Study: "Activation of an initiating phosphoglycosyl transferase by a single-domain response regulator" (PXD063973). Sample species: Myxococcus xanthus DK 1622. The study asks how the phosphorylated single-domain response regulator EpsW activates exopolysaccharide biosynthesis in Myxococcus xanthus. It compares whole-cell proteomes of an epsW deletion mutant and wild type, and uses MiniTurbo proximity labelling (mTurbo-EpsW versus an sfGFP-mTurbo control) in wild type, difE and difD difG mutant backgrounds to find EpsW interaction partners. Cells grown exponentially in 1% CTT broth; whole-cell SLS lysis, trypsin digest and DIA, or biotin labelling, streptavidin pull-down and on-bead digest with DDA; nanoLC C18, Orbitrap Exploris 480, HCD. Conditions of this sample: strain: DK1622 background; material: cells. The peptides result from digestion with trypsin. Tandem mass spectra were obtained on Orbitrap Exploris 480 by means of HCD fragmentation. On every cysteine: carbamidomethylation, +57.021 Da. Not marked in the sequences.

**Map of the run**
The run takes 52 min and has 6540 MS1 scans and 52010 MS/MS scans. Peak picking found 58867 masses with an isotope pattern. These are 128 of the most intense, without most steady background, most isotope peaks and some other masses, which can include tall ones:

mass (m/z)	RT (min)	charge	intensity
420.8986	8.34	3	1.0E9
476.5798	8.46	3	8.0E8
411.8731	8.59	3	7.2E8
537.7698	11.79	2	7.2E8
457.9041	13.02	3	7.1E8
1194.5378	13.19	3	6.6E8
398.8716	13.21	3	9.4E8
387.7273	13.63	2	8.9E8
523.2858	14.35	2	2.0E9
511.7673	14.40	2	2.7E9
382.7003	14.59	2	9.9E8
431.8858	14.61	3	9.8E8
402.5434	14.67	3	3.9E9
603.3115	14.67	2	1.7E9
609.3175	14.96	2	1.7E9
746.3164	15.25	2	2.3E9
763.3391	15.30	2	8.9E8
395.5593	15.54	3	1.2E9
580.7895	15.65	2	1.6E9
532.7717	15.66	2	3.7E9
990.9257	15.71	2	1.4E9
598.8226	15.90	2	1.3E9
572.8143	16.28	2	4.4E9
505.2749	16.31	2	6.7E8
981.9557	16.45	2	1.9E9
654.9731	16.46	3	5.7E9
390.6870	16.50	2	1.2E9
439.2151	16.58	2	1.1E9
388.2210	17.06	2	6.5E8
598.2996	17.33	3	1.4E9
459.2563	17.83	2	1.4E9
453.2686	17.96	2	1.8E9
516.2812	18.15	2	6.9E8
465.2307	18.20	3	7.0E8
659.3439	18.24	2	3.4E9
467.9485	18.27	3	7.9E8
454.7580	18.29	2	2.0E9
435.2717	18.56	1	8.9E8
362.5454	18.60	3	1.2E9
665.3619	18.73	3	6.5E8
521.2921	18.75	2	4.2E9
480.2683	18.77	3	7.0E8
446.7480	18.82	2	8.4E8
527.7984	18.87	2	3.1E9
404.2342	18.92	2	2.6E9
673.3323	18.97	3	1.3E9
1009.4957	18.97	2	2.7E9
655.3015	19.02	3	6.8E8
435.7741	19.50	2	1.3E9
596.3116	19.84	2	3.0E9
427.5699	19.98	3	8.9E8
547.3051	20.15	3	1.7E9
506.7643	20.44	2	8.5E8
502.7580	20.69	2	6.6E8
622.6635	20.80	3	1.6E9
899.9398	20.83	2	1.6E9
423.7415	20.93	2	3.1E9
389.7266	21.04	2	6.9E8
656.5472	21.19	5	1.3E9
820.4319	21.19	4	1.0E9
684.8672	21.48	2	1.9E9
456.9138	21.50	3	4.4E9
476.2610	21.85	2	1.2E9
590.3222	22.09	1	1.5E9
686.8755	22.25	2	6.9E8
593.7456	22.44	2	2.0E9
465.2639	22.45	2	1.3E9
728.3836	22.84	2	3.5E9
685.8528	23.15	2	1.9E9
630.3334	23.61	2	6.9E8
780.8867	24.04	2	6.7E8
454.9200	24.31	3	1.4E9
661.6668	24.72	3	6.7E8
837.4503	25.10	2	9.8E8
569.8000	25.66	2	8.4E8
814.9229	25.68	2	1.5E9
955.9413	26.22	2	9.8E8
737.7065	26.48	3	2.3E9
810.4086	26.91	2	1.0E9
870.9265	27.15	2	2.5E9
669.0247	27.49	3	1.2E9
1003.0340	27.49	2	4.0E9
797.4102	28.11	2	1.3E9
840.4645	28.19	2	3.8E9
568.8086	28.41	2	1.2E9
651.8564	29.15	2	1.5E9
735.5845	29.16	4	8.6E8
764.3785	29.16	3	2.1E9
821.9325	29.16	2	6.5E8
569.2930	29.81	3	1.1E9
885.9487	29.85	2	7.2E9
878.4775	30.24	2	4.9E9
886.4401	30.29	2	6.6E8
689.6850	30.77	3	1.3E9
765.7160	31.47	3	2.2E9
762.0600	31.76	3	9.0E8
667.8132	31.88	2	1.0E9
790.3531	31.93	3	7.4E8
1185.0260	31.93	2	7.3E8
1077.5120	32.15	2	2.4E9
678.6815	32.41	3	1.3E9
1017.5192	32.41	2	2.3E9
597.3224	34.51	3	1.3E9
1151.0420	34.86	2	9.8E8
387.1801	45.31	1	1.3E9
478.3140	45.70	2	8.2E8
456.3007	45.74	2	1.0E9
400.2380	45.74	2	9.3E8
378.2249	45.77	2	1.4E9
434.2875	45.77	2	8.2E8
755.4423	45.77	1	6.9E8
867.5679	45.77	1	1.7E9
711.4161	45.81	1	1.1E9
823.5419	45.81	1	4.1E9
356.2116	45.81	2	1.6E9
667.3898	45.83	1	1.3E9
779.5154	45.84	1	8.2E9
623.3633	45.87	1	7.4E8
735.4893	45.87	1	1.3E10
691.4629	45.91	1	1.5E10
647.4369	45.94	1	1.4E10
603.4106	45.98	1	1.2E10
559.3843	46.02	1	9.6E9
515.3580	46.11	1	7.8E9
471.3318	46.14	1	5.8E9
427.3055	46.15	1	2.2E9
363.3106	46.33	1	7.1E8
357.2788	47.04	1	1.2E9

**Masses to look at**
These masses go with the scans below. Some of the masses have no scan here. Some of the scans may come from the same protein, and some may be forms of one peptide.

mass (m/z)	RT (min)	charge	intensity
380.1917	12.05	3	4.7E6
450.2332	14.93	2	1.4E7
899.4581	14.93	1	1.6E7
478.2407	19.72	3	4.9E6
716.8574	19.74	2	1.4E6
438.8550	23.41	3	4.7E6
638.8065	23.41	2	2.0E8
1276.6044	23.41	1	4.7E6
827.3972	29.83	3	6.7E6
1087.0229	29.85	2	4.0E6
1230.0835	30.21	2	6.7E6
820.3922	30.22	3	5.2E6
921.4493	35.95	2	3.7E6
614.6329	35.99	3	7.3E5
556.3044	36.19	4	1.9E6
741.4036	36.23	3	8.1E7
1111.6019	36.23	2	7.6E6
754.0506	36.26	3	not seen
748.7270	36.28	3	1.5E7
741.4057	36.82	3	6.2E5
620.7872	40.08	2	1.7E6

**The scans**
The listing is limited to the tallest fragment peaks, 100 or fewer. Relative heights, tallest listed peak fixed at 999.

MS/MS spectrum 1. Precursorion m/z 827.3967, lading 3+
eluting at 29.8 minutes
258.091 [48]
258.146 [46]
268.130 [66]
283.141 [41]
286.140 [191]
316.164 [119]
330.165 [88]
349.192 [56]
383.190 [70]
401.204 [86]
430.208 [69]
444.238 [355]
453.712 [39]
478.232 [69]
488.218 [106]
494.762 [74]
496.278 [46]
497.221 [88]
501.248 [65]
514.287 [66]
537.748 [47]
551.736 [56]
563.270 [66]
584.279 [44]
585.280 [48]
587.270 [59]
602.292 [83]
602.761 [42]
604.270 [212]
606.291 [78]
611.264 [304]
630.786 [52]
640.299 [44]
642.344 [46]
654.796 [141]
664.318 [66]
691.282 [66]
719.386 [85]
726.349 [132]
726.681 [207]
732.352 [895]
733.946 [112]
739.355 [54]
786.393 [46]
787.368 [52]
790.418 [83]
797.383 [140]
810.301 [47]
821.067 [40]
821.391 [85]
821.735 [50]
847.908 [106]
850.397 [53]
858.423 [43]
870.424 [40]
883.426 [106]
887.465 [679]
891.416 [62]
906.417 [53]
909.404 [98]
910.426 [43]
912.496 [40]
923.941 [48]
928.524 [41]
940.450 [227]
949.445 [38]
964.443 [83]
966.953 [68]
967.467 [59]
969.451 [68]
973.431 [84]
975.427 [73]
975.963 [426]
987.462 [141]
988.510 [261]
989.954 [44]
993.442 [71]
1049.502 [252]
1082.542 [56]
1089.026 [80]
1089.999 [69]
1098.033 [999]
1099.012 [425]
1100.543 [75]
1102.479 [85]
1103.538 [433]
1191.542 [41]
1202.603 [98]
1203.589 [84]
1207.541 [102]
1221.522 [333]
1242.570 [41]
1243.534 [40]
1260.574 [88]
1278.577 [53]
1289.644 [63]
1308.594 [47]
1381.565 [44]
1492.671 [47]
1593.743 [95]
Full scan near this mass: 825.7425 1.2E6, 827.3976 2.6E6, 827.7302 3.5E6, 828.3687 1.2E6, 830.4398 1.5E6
Fragment ions: none made
Plausible peptides: no reliable match

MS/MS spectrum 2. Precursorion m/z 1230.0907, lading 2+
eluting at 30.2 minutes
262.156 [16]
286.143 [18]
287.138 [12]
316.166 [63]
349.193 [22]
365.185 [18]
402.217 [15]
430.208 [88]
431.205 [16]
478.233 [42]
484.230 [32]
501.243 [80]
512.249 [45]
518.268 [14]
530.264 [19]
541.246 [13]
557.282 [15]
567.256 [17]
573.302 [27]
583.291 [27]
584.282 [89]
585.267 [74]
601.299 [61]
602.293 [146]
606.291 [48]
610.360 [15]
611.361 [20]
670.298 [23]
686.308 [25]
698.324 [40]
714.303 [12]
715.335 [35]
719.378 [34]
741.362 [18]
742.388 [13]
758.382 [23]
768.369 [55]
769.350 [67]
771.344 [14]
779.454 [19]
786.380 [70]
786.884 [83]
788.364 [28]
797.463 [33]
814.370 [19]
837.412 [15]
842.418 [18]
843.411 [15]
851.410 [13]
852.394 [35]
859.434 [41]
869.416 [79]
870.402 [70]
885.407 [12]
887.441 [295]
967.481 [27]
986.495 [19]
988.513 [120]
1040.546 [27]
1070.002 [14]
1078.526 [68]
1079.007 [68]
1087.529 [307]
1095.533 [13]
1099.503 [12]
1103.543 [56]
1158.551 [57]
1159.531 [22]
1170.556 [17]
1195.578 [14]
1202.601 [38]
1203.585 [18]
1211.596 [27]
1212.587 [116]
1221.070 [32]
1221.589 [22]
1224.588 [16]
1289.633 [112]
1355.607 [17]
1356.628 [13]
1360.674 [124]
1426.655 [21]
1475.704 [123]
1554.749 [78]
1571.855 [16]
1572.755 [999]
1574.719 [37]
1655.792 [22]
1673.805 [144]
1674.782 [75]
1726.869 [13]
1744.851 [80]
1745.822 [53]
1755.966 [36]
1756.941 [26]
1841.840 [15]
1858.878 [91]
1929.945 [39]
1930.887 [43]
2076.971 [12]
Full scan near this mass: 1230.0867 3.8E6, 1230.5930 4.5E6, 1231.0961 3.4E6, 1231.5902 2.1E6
Fragment ions: 349.193 -> y(3)+, 478.233 -> y(4)+, 606.291 -> y(5)+, 719.378 -> y(6)+, 988.513 -> y(9)+, 1103.543 -> y(10)+, 1202.601 -> y(11)+, 1289.633 -> y(12)+, 1360.674 -> y(13)+, 1475.704 -> y(14)+, 1572.755 -> y(15)+, 786.884 -> y(15)++, 1673.805 -> y(16)+, 837.412 -> y(16)++, 1744.851 -> y(17)+, 1858.878 -> y(18)+, 1929.945 -> y(19)+, 2076.971 -> y(20)+, 1087.529 -> y(21)++, 286.143 -> b(3)+, 530.264 -> b(5)+, 601.299 -> b(6)+, 715.335 -> b(7)+, 786.380 -> b(8)+, 887.441 -> b(9)+, 1099.503 -> b(11)+, 1170.556 -> b(12)+, 1356.628 -> b(14)+, 1554.749 -> y(15)-H2O+, 1655.792 -> y(16)-H2O+, 1841.840 -> y(18)-NH3+, 1078.526 -> y(21)-H2O++, 1079.007 -> y(21)-NH3++, 365.185 -> b(4)-H2O+, 512.249 -> b(5)-H2O+, 583.291 -> b(6)-H2O+, 698.324 -> b(7)-NH3+, 768.369 -> b(8)-H2O+, 769.350 -> b(8)-NH3+, 869.416 -> b(9)-H2O+, 870.402 -> b(9)-NH3+, 573.302 -> a(6)+, 758.382 -> a(8)+, 859.434 -> a(9)+, 1221.070 -> precursor-H2O++, 1221.589 -> precursor-NH3++, 316.166 -> internal PFA, 430.208 -> internal PFAN, 501.243 -> internal PFANA, 602.293 -> internal PFANAT
Plausible peptides:
  EGVPFANATPN(deam)ASVDTPALQEMAK (firm, 99%)

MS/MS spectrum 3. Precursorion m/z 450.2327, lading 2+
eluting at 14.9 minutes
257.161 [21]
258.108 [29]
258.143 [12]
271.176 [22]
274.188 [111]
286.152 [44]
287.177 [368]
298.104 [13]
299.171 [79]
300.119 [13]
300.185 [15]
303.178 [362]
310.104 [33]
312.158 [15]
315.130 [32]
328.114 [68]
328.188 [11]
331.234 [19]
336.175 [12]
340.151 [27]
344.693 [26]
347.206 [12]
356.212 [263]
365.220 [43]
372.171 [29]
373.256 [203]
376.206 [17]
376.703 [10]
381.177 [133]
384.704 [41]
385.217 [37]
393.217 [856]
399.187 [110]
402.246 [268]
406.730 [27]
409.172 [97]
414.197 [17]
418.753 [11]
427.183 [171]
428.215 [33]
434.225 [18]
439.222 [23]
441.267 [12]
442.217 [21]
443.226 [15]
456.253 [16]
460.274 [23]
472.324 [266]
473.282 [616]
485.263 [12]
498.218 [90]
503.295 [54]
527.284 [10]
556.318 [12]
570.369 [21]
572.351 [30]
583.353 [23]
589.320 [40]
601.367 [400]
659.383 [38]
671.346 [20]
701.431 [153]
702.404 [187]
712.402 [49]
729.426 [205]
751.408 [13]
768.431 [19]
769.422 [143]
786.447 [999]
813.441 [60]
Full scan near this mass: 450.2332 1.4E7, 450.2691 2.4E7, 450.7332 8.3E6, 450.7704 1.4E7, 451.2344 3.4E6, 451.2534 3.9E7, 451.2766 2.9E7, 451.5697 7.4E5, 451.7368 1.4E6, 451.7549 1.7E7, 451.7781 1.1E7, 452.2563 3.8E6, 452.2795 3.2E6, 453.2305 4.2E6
Fragment ions: 303.178 -> y(3)+, 402.246 -> y(4)+, 473.282 -> y(5)+, 572.351 -> y(6)+, 659.383 -> y(7)+, 328.114 -> b(3)+, 427.183 -> b(4)+, 498.218 -> b(5)+, 286.152 -> y(3)-NH3+, 385.217 -> y(4)-NH3+, 456.253 -> y(5)-NH3+, 310.104 -> b(3)-H2O+, 409.172 -> b(4)-H2O+, 300.119 -> a(3)+, 399.187 -> a(4)+, 258.143 -> internal SVA, 299.171 -> internal AVAG
Plausible peptides:
  (pyro)-QESVAVAGR (firm, 99%)

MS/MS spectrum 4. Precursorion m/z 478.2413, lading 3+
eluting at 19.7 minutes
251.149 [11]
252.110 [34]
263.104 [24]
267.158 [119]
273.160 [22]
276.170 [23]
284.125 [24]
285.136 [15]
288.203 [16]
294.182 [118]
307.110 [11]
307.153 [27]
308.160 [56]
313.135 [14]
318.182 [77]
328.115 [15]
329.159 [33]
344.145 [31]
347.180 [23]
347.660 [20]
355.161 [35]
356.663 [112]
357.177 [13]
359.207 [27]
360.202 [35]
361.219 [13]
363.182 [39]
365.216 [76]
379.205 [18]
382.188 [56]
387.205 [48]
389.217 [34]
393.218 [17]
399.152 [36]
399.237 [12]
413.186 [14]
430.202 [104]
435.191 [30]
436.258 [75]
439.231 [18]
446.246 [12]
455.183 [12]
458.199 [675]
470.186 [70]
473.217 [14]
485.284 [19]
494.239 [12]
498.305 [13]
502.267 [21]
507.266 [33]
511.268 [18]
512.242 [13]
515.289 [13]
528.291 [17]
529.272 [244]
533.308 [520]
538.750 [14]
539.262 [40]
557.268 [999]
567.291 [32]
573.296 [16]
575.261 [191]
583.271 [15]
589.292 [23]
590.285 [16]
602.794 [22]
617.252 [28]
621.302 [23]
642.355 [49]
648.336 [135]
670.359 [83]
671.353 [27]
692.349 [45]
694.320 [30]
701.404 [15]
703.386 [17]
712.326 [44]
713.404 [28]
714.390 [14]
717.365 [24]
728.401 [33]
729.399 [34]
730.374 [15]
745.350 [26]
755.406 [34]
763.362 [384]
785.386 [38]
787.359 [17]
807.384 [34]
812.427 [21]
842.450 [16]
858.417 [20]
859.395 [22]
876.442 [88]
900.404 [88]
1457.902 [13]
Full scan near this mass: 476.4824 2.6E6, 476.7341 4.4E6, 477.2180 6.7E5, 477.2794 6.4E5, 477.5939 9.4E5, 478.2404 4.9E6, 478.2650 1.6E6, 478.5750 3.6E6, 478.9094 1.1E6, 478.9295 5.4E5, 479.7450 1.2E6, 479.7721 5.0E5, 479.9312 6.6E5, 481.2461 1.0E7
Fragment ions: 294.182 -> y(2)+, 365.216 -> y(3)+, 436.258 -> y(4)+, 533.308 -> y(5)+, 267.158 -> y(5)++, 648.336 -> y(6)+, 763.362 -> y(7)+, 382.188 -> y(7)++, 876.442 -> y(8)+, 329.159 -> b(3)+, 458.199 -> b(4)+, 557.268 -> b(5)+, 670.359 -> b(6)+, 785.386 -> b(7)+, 900.404 -> b(8)+, 276.170 -> y(2)-H2O+, 745.350 -> y(7)-H2O+, 539.262 -> b(5)-H2O+, 430.202 -> a(4)+, 529.272 -> a(5)+, 642.355 -> a(6)+, 284.125 -> internal DPA, 328.115 -> internal DDP, 344.145 -> internal LDD, 355.161 -> internal DPAA, 387.205 -> internal PAAF, 399.152 -> internal DDPA
Plausible peptides:
  RDGEVLDDPAAFK (firm, 99%)

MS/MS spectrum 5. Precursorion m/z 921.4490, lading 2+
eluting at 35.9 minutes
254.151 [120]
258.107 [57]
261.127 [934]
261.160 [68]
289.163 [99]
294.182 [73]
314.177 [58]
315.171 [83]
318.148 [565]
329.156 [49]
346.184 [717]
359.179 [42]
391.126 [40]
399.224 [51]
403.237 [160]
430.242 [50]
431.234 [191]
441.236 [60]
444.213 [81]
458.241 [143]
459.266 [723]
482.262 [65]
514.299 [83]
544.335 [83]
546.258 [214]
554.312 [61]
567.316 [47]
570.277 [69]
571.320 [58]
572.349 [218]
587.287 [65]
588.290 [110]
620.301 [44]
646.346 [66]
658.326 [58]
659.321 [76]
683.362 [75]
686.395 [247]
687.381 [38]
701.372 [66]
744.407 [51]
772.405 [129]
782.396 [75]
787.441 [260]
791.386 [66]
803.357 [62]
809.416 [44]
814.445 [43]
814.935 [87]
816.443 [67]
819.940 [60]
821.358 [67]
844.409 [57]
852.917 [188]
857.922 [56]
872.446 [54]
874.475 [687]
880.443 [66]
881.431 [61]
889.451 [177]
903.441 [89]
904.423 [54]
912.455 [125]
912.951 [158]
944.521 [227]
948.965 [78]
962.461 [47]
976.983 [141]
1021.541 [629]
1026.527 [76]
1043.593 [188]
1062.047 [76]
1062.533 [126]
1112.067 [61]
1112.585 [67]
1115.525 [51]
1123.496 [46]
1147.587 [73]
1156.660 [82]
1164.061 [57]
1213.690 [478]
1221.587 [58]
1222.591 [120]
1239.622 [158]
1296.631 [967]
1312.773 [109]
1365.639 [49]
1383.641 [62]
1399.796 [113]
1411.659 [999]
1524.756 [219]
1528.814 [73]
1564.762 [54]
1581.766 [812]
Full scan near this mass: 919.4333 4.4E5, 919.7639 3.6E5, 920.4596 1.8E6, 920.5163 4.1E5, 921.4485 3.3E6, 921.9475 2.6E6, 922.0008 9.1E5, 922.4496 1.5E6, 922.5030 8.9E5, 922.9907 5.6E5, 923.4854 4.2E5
Fragment ions: 289.163 -> y(2)+, 346.184 -> y(3)+, 459.266 -> y(4)+, 572.349 -> y(5)+, 686.395 -> y(6)+, 787.441 -> y(7)+, 874.475 -> y(8)+, 1021.541 -> y(9)+, 1239.622 -> y(10)+, 1296.631 -> y(11)+, 1411.659 -> y(12)+, 1524.756 -> y(13)+, 1581.766 -> y(14)+, 791.386 -> y(14)++, 261.127 -> b(2)+, 318.148 -> b(3)+, 431.234 -> b(4)+, 546.258 -> b(5)+, 821.358 -> b(7)+, 329.156 -> y(3)-NH3+, 1222.591 -> y(10)-NH3+, 254.151 -> b(3)-CH4SO+, 482.262 -> b(5)-CH4SO+, 904.423 -> b(8)-CH4SO+, 403.237 -> a(4)+, 889.451 -> precursor-CH4SO++, 391.126 -> internal DGW(diox), 399.224 -> internal LGLD
Plausible peptides:
  M(ox)LGLDGW(diox)FSTNILGNR (good, 90%)

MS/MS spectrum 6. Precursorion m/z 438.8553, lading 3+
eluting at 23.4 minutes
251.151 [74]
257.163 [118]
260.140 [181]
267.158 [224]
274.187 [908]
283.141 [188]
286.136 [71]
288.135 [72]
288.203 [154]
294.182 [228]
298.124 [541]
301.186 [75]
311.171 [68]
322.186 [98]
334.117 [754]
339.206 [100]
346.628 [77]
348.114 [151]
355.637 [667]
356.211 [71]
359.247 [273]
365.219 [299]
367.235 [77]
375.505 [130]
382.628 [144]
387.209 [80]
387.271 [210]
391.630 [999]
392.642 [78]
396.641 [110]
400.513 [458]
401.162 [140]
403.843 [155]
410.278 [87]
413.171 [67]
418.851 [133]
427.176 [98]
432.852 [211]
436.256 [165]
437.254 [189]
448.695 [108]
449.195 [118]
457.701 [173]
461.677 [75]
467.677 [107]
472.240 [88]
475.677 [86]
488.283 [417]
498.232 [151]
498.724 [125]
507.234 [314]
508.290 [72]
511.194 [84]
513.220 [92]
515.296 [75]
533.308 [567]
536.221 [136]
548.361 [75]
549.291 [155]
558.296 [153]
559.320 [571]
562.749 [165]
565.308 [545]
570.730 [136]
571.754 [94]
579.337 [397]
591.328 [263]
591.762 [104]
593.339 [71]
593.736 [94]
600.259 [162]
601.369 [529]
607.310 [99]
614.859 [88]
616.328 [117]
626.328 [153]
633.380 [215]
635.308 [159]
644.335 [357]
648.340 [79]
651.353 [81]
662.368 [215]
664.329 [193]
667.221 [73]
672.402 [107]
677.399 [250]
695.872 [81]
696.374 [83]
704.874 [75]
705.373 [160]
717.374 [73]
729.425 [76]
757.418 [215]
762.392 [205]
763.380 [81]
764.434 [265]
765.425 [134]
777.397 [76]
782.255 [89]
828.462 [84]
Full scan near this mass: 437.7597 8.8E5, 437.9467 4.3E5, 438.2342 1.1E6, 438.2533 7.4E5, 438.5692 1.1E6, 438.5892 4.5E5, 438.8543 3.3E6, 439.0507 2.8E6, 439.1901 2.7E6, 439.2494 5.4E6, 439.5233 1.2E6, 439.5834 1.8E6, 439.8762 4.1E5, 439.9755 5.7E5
Compared with scan 4, this peptide measures about 118.16 Da lighter. The peaks in common include that scan's y(2)+, y(3)+, y(4)+, y(5)+, y(5)++ and y(6)+. Moved by the same mass: that scan's b(7)+ to 667.221 (b(6)+ here), b(8)+ to 782.255 (b(7)+ here).
Fragment ions: 294.182 -> y(2)+, 365.219 -> y(3)+, 436.256 -> y(4)+, 533.308 -> y(5)+, 267.158 -> y(5)++, 648.340 -> y(6)+, 457.701 -> y(8)++, 507.234 -> y(9)++, 571.754 -> y(10)++, 600.259 -> y(11)++, 400.513 -> y(11)+++, 401.162 -> b(4)+, 667.221 -> b(6)+, 782.255 -> b(7)+, 392.642 -> y(7)-NH3++, 448.695 -> y(8)-H2O++, 498.232 -> y(9)-H2O++, 498.724 -> y(9)-NH3++, 562.749 -> y(10)-H2O++, 591.762 -> y(11)-NH3++, 432.852 -> precursor-H2O+++, 449.195 -> y(8)-H2O++ M+1
Plausible peptides:
  DGEVLDDPAAFK with a calcium ion in place of two protons (+37.947 Da); the site is not settled (good, 90%)

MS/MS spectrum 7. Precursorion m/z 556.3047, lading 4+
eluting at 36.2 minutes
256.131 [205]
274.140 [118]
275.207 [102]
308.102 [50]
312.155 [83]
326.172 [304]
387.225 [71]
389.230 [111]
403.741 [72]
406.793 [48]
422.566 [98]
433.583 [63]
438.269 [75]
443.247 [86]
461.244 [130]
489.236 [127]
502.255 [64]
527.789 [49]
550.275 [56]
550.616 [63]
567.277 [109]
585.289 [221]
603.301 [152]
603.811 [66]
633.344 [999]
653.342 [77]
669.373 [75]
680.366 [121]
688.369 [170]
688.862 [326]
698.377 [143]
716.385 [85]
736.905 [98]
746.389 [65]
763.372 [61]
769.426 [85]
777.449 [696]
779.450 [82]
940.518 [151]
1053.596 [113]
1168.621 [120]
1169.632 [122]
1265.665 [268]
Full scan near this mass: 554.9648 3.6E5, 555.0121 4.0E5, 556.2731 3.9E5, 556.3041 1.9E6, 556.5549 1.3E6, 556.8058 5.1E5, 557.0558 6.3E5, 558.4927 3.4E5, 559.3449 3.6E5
Fragment ions: 275.207 -> y(2)+, 438.269 -> y(3)+, 777.449 -> y(6)+, 389.230 -> y(6)++, 940.518 -> y(7)+, 1053.596 -> y(8)+, 1168.621 -> y(9)+, 1265.665 -> y(10)+, 633.344 -> y(10)++, 422.566 -> y(10)+++, 274.140 -> b(3)+, 387.225 -> b(4)+, 502.255 -> b(5)+, 603.301 -> b(6)+, 716.385 -> b(7)+, 688.369 -> y(11)-H2O++, 688.862 -> y(11)-NH3++, 256.131 -> b(3)-H2O+, 585.289 -> b(6)-H2O+, 698.377 -> b(7)-H2O+, 326.172 -> internal PDL, 489.236 -> internal PDLY, 1169.632 -> y(9)+ M+1
Plausible peptides:
  SSVLDTILQPDLYPELYKK (firm, 99%)

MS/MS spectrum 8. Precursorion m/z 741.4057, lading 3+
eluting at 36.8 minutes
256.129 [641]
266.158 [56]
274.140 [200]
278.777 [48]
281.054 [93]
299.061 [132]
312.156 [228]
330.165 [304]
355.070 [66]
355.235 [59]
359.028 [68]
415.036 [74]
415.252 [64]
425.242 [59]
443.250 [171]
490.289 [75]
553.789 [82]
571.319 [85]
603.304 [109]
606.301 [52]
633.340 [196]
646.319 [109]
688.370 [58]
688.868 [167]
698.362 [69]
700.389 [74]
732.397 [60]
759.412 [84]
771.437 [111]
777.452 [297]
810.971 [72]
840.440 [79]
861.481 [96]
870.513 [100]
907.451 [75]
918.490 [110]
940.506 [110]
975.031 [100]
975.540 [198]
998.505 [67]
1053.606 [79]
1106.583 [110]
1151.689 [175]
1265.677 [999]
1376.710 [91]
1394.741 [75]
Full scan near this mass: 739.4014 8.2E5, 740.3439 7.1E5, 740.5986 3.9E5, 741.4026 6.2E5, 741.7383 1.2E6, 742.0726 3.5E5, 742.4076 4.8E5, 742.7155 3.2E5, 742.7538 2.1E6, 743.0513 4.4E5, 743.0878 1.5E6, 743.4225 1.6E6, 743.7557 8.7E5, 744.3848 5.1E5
Same neutral mass as scan 7, at another charge. The peaks in common include scan 7's b(3)+, b(6)+, y(6)+, y(7)+, y(8)+, y(10)+ and y(10)++.
Fragment ions: 777.452 -> y(6)+, 940.506 -> y(7)+, 1053.606 -> y(8)+, 1265.677 -> y(10)+, 633.340 -> y(10)++, 918.490 -> y(15)++, 975.031 -> y(16)++, 274.140 -> b(3)+, 603.304 -> b(6)+, 1376.710 -> y(11)-NH3+, 688.370 -> y(11)-H2O++, 688.868 -> y(11)-NH3++, 256.129 -> b(3)-H2O+, 698.362 -> b(7)-H2O+, 312.156 -> internal LDT-H2O, 330.165 -> internal LDT, 355.235 -> internal ILQ, 443.250 -> internal LDTI, 975.540 -> y(16)++ M+1
Plausible peptides:
  SSVLDTILQPDLYPELYKK (good, 90%)

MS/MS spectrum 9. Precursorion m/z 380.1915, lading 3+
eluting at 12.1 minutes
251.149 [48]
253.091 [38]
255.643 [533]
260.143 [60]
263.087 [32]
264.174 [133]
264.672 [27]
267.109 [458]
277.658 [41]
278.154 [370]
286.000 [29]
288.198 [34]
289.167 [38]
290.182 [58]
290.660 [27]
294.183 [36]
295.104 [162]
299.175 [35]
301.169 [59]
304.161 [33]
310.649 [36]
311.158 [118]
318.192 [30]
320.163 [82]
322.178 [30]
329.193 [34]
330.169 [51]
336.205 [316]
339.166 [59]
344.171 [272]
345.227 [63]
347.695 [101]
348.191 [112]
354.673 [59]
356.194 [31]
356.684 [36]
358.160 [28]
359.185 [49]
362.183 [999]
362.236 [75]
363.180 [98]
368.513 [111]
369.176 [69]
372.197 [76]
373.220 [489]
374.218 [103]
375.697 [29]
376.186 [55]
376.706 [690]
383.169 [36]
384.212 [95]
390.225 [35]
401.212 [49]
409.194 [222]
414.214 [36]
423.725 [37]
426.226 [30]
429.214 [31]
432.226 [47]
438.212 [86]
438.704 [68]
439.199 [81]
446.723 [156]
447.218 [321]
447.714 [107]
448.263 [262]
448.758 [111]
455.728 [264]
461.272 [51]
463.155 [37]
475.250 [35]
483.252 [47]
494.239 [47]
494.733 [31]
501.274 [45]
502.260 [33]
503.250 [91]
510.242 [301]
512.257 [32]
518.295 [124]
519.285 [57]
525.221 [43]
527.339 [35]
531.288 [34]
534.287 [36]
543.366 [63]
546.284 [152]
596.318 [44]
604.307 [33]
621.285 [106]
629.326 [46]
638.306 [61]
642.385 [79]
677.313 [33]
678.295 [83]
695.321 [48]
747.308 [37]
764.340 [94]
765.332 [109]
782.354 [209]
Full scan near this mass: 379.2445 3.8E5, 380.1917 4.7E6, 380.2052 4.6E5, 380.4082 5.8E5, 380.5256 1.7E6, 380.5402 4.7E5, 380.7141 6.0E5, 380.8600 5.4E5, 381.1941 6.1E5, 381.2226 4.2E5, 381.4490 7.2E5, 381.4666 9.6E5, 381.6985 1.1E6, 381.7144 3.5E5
Fragment ions: 278.154 -> y(2)+, 409.194 -> y(3)+, 510.242 -> y(4)+, 638.306 -> y(5)+, 695.321 -> y(6)+, 782.354 -> y(7)+, 455.728 -> y(8)++, 629.326 -> b(6)+, 260.143 -> y(2)-H2O+, 310.649 -> y(5)-H2O++, 677.313 -> y(6)-H2O+, 678.295 -> y(6)-NH3+, 764.340 -> y(7)-H2O+, 765.332 -> y(7)-NH3+, 383.169 -> y(7)-NH3++, 446.723 -> y(8)-H2O++, 447.218 -> y(8)-NH3++, 483.252 -> b(5)-H2O+, 356.684 -> b(7)-H2O++, 401.212 -> internal KSGQ
Plausible peptides:
  DLKSGQTMMK (firm, 99%)

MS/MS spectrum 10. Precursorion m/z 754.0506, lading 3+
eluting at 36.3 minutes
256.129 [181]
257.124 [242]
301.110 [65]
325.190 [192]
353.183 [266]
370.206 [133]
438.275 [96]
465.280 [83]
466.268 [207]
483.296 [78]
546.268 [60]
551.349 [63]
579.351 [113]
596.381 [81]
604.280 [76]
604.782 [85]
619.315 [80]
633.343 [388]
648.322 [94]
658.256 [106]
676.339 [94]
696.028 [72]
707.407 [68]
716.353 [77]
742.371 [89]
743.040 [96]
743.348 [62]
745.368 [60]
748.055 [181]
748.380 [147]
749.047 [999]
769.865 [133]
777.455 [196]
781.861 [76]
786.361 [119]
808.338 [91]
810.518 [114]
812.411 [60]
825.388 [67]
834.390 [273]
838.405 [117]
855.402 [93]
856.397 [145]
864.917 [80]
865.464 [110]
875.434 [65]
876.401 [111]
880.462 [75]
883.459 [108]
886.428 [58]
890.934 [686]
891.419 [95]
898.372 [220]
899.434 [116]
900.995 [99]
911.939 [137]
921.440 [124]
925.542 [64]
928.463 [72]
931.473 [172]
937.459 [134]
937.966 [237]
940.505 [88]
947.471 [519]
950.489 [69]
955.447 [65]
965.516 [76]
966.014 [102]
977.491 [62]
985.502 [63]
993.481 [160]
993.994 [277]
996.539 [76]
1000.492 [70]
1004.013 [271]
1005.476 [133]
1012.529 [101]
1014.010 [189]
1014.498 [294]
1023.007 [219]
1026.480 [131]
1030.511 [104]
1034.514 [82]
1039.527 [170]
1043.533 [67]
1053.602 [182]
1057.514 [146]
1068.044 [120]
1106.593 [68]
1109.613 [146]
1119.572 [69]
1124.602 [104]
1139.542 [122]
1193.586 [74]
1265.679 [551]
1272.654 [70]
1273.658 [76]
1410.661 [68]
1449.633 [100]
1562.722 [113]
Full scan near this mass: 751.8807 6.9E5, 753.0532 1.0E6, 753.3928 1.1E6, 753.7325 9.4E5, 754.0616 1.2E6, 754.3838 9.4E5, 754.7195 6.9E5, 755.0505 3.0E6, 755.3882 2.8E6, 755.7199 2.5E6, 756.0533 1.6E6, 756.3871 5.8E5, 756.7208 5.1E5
Relative to scan 8, the neutral mass is about 37.93 Da heavier. Recurring here: scan 8's y(6)+, y(7)+, y(8)+, y(10)+ and y(10)++. Moved by the same mass, divided by the ion's charge: scan 8's y(15)++ to 937.459, y(16)++ to 993.994.
Fragment ions: 438.275 -> y(3)+, 551.349 -> y(4)+, 777.455 -> y(6)+, 940.505 -> y(7)+, 1053.602 -> y(8)+, 1265.679 -> y(10)+, 633.343 -> y(10)++, 937.459 -> y(15)++, 993.994 -> y(16)++, 1043.533 -> y(17)++, 696.028 -> y(17)+++, 1057.514 -> b(18)++, 928.463 -> y(15)-H2O++, 985.502 -> y(16)-NH3++, 1034.514 -> y(17)-H2O++, 256.129 -> b(3)-H2O+, 1562.722 -> b(14)-H2O+, 748.055 -> precursor-H2O+++, 748.380 -> precursor-NH3+++, 937.966 -> y(15)++ M+1
Plausible peptides:
  SSVLDTILQPDLYPELYKK plus a calcium ion in place of two protons (+37.947 Da), site not determined (good, 90%)

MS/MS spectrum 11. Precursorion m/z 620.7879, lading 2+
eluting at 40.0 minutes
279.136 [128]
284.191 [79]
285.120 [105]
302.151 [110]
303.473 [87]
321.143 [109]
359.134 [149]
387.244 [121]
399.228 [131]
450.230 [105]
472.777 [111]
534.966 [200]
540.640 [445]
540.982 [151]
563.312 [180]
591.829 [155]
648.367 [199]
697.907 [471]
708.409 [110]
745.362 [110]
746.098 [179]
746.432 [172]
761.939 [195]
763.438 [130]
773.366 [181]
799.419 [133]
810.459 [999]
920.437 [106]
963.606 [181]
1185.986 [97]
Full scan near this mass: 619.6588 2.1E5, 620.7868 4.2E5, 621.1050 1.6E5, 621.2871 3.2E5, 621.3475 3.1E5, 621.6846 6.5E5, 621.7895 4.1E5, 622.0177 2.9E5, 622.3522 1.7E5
Fragment ions: 321.143 -> y(3)+, 302.151 -> b(3)+, 773.366 -> b(7)+, 920.437 -> b(8)+
Plausible peptides:
  MLGLDGWFSTN (fair, 70%)

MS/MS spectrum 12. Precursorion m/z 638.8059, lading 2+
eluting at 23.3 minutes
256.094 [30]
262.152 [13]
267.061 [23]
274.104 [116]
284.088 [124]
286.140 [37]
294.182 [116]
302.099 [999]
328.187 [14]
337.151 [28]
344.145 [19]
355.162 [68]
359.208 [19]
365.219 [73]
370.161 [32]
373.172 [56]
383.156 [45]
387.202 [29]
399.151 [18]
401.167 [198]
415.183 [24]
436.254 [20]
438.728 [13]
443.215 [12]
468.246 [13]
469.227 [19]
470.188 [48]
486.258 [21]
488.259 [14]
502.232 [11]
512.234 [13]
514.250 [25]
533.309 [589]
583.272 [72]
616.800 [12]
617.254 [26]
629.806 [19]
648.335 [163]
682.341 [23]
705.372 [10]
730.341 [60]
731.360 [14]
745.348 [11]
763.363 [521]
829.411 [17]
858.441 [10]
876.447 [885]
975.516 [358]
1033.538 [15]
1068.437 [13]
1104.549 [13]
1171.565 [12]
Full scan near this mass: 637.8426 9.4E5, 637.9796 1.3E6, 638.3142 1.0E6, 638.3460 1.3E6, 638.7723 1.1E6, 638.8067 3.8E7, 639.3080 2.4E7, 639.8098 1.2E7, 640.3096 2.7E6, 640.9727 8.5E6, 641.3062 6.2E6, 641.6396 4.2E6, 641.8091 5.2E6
Relative to scan 6, the neutral mass is about 37.95 Da lighter. Shared peaks include scan 6's b(4)+, y(2)+, y(3)+, y(4)+, y(5)+ and y(6)+. Moved by the same mass, divided by the ion's charge: scan 6's y(8)++ to 438.728, y(9)++ to 488.259.
Fragment ions: 294.182 -> y(2)+, 365.219 -> y(3)+, 436.254 -> y(4)+, 533.309 -> y(5)+, 648.335 -> y(6)+, 763.363 -> y(7)+, 876.447 -> y(8)+, 438.728 -> y(8)++, 975.516 -> y(9)+, 488.259 -> y(9)++, 1104.549 -> y(10)+, 302.099 -> b(3)+, 401.167 -> b(4)+, 514.250 -> b(5)+, 745.348 -> y(7)-H2O+, 858.441 -> y(8)-H2O+, 284.088 -> b(3)-H2O+, 383.156 -> b(4)-H2O+, 274.104 -> a(3)+, 373.172 -> a(4)+, 486.258 -> a(5)+, 629.806 -> precursor-H2O++, 286.140 -> internal GEV, 328.187 -> internal VLD, 344.145 -> internal LDD, 355.162 -> internal DPAA, 387.202 -> internal PAAF, 399.151 -> internal DDPA, 443.215 -> internal VLDD
Plausible peptides:
  DGEVLDDPAAFK (firm, 99%)

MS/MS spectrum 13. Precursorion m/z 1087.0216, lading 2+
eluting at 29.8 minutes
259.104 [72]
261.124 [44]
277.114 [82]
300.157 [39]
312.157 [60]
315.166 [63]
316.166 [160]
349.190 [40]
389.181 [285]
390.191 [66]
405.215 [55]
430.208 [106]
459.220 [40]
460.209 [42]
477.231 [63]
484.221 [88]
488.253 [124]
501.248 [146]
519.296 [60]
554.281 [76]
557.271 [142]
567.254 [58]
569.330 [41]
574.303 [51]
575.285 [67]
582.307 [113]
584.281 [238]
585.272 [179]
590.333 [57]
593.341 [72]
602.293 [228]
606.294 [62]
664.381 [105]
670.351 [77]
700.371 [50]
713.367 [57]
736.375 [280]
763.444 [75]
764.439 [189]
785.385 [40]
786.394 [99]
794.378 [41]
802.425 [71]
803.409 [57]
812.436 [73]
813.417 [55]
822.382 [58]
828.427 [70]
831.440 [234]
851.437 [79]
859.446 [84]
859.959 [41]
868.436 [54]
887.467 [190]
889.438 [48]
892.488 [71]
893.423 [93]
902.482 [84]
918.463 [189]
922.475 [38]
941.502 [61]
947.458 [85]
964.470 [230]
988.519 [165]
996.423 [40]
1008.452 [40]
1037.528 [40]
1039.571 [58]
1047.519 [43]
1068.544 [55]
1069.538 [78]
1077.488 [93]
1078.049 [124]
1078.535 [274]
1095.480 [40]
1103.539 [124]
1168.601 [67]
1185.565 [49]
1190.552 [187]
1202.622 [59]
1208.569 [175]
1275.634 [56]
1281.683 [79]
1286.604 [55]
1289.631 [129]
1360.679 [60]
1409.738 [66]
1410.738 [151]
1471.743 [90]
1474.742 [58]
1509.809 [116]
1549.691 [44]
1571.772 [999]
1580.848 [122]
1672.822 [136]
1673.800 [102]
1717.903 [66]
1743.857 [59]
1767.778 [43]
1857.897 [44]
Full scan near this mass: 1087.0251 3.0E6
Compared with scan 2, the neutral mass is about 286.14 Da lighter. Shared peaks include scan 2's y(3)+, y(5)+, y(9)+, y(10)+, y(11)+, y(12)+ and y(13)+.
Fragment ions: 349.190 -> y(3)+, 606.294 -> y(5)+, 887.467 -> y(8)+, 988.519 -> y(9)+, 1103.539 -> y(10)+, 1202.622 -> y(11)+, 1289.631 -> y(12)+, 1360.679 -> y(13)+, 1474.742 -> y(14)+, 1571.772 -> y(15)+, 786.394 -> y(15)++, 1672.822 -> y(16)+, 1743.857 -> y(17)+, 1857.897 -> y(18)+, 316.166 -> b(3)+, 430.208 -> b(4)+, 501.248 -> b(5)+, 602.293 -> b(6)+, 1185.565 -> b(12)+, 1286.604 -> b(13)+, 484.221 -> b(5)-NH3+, 584.281 -> b(6)-H2O+, 585.272 -> b(6)-NH3+, 574.303 -> a(6)+, 1078.535 -> precursor-NH3++
Plausible peptides:
  PFANATPNASVDTPALQEMAK (good, 90%)

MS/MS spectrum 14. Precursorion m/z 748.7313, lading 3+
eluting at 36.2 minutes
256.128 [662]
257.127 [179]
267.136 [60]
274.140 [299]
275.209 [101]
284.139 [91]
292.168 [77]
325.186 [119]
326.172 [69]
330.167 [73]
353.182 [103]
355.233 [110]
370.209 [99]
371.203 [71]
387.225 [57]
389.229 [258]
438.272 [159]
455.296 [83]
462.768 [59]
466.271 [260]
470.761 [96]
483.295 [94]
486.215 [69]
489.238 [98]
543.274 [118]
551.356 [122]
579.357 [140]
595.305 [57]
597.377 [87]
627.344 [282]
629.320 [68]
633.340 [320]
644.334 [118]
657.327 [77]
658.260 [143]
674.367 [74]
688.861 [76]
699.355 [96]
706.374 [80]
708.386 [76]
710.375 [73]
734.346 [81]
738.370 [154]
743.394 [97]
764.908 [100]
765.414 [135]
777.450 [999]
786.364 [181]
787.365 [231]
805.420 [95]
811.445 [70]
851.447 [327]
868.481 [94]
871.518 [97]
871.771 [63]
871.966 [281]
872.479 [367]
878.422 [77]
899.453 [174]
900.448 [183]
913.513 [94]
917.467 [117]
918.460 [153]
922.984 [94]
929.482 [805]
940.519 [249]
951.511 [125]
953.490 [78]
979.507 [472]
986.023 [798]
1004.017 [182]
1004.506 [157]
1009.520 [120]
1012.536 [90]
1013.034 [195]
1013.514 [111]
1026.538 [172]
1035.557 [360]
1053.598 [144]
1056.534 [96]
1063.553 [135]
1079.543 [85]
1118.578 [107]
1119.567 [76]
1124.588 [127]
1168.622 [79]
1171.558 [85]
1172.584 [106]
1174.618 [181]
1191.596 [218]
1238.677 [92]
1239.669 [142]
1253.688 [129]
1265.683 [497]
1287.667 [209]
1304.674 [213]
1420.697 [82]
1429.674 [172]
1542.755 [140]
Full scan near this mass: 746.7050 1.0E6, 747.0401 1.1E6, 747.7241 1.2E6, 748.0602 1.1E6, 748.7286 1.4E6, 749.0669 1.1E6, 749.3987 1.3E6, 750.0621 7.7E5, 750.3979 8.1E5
Compared with scan 8, the neutral mass is about 21.98 Da heavier. The peaks in common include that scan's b(3)+, y(6)+, y(7)+, y(8)+, y(10)+ and y(10)++. Moved by the same mass, divided by the ion's charge: scan 8's y(15)++ to 929.482, y(16)++ to 986.023.
Fragment ions: 275.209 -> y(2)+, 438.272 -> y(3)+, 551.356 -> y(4)+, 777.450 -> y(6)+, 389.229 -> y(6)++, 940.519 -> y(7)+, 470.761 -> y(7)++, 1053.598 -> y(8)+, 1168.622 -> y(9)+, 1265.683 -> y(10)+, 633.340 -> y(10)++, 929.482 -> y(15)++, 986.023 -> y(16)++, 1035.557 -> y(17)++, 274.140 -> b(3)+, 387.225 -> b(4)+, 738.370 -> b(7)+, 851.447 -> b(8)+, 979.507 -> b(9)+, 1191.596 -> b(11)+, 1304.674 -> b(12)+, 688.861 -> y(11)-NH3++, 1026.538 -> y(17)-H2O++, 256.128 -> b(3)-H2O+, 1287.667 -> b(12)-NH3+, 710.375 -> a(7)+, 951.511 -> a(9)+, 292.168 -> internal YK, 326.172 -> internal PDL, 355.233 -> internal ILQ, 489.238 -> internal PDLY
Plausible peptides:
  SSVLDTILQPDLYPELYKK and a sodium ion in place of a proton (+21.982 Da), position not fixed by the fragments (good, 90%)

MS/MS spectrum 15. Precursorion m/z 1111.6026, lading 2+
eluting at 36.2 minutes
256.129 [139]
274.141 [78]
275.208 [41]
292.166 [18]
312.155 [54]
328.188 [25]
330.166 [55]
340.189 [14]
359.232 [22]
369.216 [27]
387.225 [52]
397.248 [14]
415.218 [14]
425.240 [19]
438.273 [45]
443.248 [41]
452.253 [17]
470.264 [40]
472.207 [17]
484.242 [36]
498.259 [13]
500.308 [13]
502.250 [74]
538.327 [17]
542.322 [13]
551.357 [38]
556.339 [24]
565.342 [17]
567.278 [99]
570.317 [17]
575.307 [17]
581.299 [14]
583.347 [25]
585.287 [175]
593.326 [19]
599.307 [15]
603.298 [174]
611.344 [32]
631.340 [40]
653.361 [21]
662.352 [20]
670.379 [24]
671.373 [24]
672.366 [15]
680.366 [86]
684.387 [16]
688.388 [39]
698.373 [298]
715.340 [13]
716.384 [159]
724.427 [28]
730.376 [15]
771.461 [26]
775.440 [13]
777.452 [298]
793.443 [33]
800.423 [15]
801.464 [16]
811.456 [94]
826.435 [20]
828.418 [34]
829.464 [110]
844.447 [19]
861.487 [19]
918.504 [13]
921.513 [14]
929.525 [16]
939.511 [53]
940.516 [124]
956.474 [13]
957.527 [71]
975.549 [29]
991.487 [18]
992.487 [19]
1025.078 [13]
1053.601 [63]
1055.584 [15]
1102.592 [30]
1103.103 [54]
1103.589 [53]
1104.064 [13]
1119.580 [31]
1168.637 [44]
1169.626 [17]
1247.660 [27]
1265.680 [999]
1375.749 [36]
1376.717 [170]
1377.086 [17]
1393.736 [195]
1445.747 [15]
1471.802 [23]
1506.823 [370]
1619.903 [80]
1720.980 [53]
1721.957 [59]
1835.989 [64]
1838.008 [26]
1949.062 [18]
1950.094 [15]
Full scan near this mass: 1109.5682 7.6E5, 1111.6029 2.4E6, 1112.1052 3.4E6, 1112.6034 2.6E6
Same neutral mass as scan 7, at another charge and at about the same time. Shared peaks include that scan's b(7)+, y(2)+, y(3)+, y(6)+, y(7)+, y(8)+, y(9)+ and y(10)+.
Fragment ions: 275.208 -> y(2)+, 438.273 -> y(3)+, 551.357 -> y(4)+, 777.452 -> y(6)+, 940.516 -> y(7)+, 1053.601 -> y(8)+, 1168.637 -> y(9)+, 1265.680 -> y(10)+, 1393.736 -> y(11)+, 1506.823 -> y(12)+, 1619.903 -> y(13)+, 1720.980 -> y(14)+, 1835.989 -> y(15)+, 918.504 -> y(15)++, 1949.062 -> y(16)+, 274.141 -> b(3)+, 387.225 -> b(4)+, 502.250 -> b(5)+, 603.298 -> b(6)+, 716.384 -> b(7)+, 829.464 -> b(8)+, 957.527 -> b(9)+, 1445.747 -> b(13)+, 1247.660 -> y(10)-H2O+, 1376.717 -> y(11)-NH3+, 801.464 -> y(13)-H2O++, 256.129 -> b(3)-H2O+, 369.216 -> b(4)-H2O+, 484.242 -> b(5)-H2O+, 585.287 -> b(6)-H2O+, 698.373 -> b(7)-H2O+, 811.456 -> b(8)-H2O+, 939.511 -> b(9)-H2O+, 359.232 -> a(4)+, 575.307 -> a(6)+, 688.388 -> a(7)+, 1102.592 -> precursor-H2O++, 1103.103 -> precursor-NH3++, 292.166 -> internal YK, 312.155 -> internal LDT-H2O, 328.188 -> internal VLD, 330.166 -> internal LDT, 340.189 -> internal PEL, 415.218 -> internal SVLD, 443.248 -> internal LDTI
Plausible peptides:
  SSVLDTILQPDLYPELYKK (firm, 99%)

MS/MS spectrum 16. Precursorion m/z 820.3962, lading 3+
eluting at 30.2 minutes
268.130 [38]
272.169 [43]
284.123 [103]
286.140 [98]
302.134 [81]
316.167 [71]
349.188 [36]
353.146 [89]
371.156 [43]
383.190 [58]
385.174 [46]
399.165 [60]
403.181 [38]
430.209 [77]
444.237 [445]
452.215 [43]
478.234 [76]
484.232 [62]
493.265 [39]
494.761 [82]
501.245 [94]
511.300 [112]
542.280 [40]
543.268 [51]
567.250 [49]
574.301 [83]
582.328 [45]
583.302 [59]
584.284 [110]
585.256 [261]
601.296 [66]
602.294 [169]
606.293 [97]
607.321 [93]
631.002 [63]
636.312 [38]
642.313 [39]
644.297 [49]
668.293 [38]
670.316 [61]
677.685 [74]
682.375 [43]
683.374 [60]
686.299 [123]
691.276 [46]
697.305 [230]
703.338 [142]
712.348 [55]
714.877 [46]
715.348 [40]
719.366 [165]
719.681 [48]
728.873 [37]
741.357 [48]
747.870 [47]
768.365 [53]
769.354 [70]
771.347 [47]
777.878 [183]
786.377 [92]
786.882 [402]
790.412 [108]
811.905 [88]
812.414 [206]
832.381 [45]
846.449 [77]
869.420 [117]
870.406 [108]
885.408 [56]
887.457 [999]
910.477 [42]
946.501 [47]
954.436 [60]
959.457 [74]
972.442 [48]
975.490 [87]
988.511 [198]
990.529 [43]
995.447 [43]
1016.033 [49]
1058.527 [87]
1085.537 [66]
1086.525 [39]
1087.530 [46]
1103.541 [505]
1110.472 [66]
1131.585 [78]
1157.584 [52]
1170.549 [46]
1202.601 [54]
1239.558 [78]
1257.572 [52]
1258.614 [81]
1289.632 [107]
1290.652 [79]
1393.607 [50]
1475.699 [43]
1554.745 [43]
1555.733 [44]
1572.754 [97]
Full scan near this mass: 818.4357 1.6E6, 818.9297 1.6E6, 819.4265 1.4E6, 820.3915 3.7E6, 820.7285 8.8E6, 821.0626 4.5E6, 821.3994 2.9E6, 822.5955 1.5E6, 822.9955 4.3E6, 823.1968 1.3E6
The same neutral mass as scan 2, at another charge and at about the same time. Recurring here: scan 2's y(9)+, y(10)+, y(11)+, y(12)+, y(14)+, y(15)+, y(15)++ and y(21)++.
Fragment ions: 349.188 -> y(3)+, 478.234 -> y(4)+, 606.293 -> y(5)+, 719.366 -> y(6)+, 790.412 -> y(7)+, 887.457 -> y(8)+, 444.237 -> y(8)++, 988.511 -> y(9)+, 494.761 -> y(9)++, 1103.541 -> y(10)+, 1202.601 -> y(11)+, 1289.632 -> y(12)+, 1475.699 -> y(14)+, 1572.754 -> y(15)+, 786.882 -> y(15)++, 1087.530 -> y(21)++, 286.140 -> b(3)+, 383.190 -> b(4)+, 601.296 -> b(6)+, 715.348 -> b(7)+, 786.377 -> b(8)+, 1170.549 -> b(12)+, 1257.572 -> b(13)+, 1085.537 -> y(10)-H2O+, 1086.525 -> y(10)-NH3+, 543.268 -> y(10)-H2O++, 636.312 -> y(12)-H2O++, 1554.745 -> y(15)-H2O+, 1555.733 -> y(15)-NH3+, 777.878 -> y(15)-H2O++, 268.130 -> b(3)-H2O+, 768.365 -> b(8)-H2O+, 769.354 -> b(8)-NH3+, 869.420 -> b(9)-H2O+, 870.406 -> b(9)-NH3+, 1239.558 -> b(13)-H2O+, 284.123 -> internal PN(deam)A, 302.134 -> internal SVD, 316.167 -> internal PFA, 371.156 -> internal PN(deam)AS, 385.174 -> internal ATPN(deam), 403.181 -> internal SVDT, 430.209 -> internal PFAN, 501.245 -> internal PFANA, 602.294 -> internal PFANAT
Plausible peptides:
  EGVPFANATPN(deam)ASVDTPALQEMAK (good, 95%)

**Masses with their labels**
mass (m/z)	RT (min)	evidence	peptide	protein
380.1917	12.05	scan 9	DLKSGQTMMK	Myo-inositol-1-phosphate synthase (Q1DF51)
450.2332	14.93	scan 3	(pyro)-QESVAVAGR	Myo-inositol-1-phosphate synthase (Q1DF51)
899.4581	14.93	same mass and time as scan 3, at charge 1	(pyro)-QESVAVAGR	Myo-inositol-1-phosphate synthase (Q1DF51)
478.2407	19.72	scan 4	RDGEVLDDPAAFK	Myo-inositol-1-phosphate synthase (Q1DF51)
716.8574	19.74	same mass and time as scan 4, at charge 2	RDGEVLDDPAAFK	Myo-inositol-1-phosphate synthase (Q1DF51)
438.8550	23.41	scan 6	DGEVLDDPAAFK + a calcium ion in place of two protons (+37.947 Da) (site open)	Myo-inositol-1-phosphate synthase (Q1DF51)
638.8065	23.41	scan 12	DGEVLDDPAAFK	Myo-inositol-1-phosphate synthase (Q1DF51)
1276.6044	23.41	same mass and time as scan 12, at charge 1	DGEVLDDPAAFK	Myo-inositol-1-phosphate synthase (Q1DF51)
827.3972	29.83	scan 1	unknown	-
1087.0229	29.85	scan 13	PFANATPNASVDTPALQEMAK	Myo-inositol-1-phosphate synthase (Q1DF51)
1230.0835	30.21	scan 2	EGVPFANATPN(deam)ASVDTPALQEMAK	Myo-inositol-1-phosphate synthase (Q1DF51)
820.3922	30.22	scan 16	EGVPFANATPN(deam)ASVDTPALQEMAK	Myo-inositol-1-phosphate synthase (Q1DF51)
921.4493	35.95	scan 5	M(ox)LGLDGW(diox)FSTNILGNR	Myo-inositol-1-phosphate synthase (Q1DF51)
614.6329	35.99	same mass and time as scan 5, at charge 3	M(ox)LGLDGW(diox)FSTNILGNR	Myo-inositol-1-phosphate synthase (Q1DF51)
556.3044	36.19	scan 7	SSVLDTILQPDLYPELYKK	Myo-inositol-1-phosphate synthase (Q1DF51)
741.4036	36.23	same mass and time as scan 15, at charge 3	SSVLDTILQPDLYPELYKK	Myo-inositol-1-phosphate synthase (Q1DF51)
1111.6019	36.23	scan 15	SSVLDTILQPDLYPELYKK	Myo-inositol-1-phosphate synthase (Q1DF51)
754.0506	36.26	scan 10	SSVLDTILQPDLYPELYKK + a calcium ion in place of two protons (+37.947 Da) (site open)	Myo-inositol-1-phosphate synthase (Q1DF51)
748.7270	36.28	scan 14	SSVLDTILQPDLYPELYKK and a sodium ion in place of a proton (+21.982 Da), position not fixed by the fragments	Myo-inositol-1-phosphate synthase (Q1DF51)
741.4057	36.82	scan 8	SSVLDTILQPDLYPELYKK	Myo-inositol-1-phosphate synthase (Q1DF51)
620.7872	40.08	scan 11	MLGLDGWFSTN (uncertain)	Myo-inositol-1-phosphate synthase (Q1DF51), if the peptide is right

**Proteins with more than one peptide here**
- Scans 2, 3, 4, 5, 6, 7, 8, 9, 10, 12, 13, 14, 15 and 16: 8 peptides of Myo-inositol-1-phosphate synthase (MXAN_0452, Q1DF51). These scans cover residues 211-253, 264-291 and 298-316 of its 444 residues. Scan 11 may belong here too.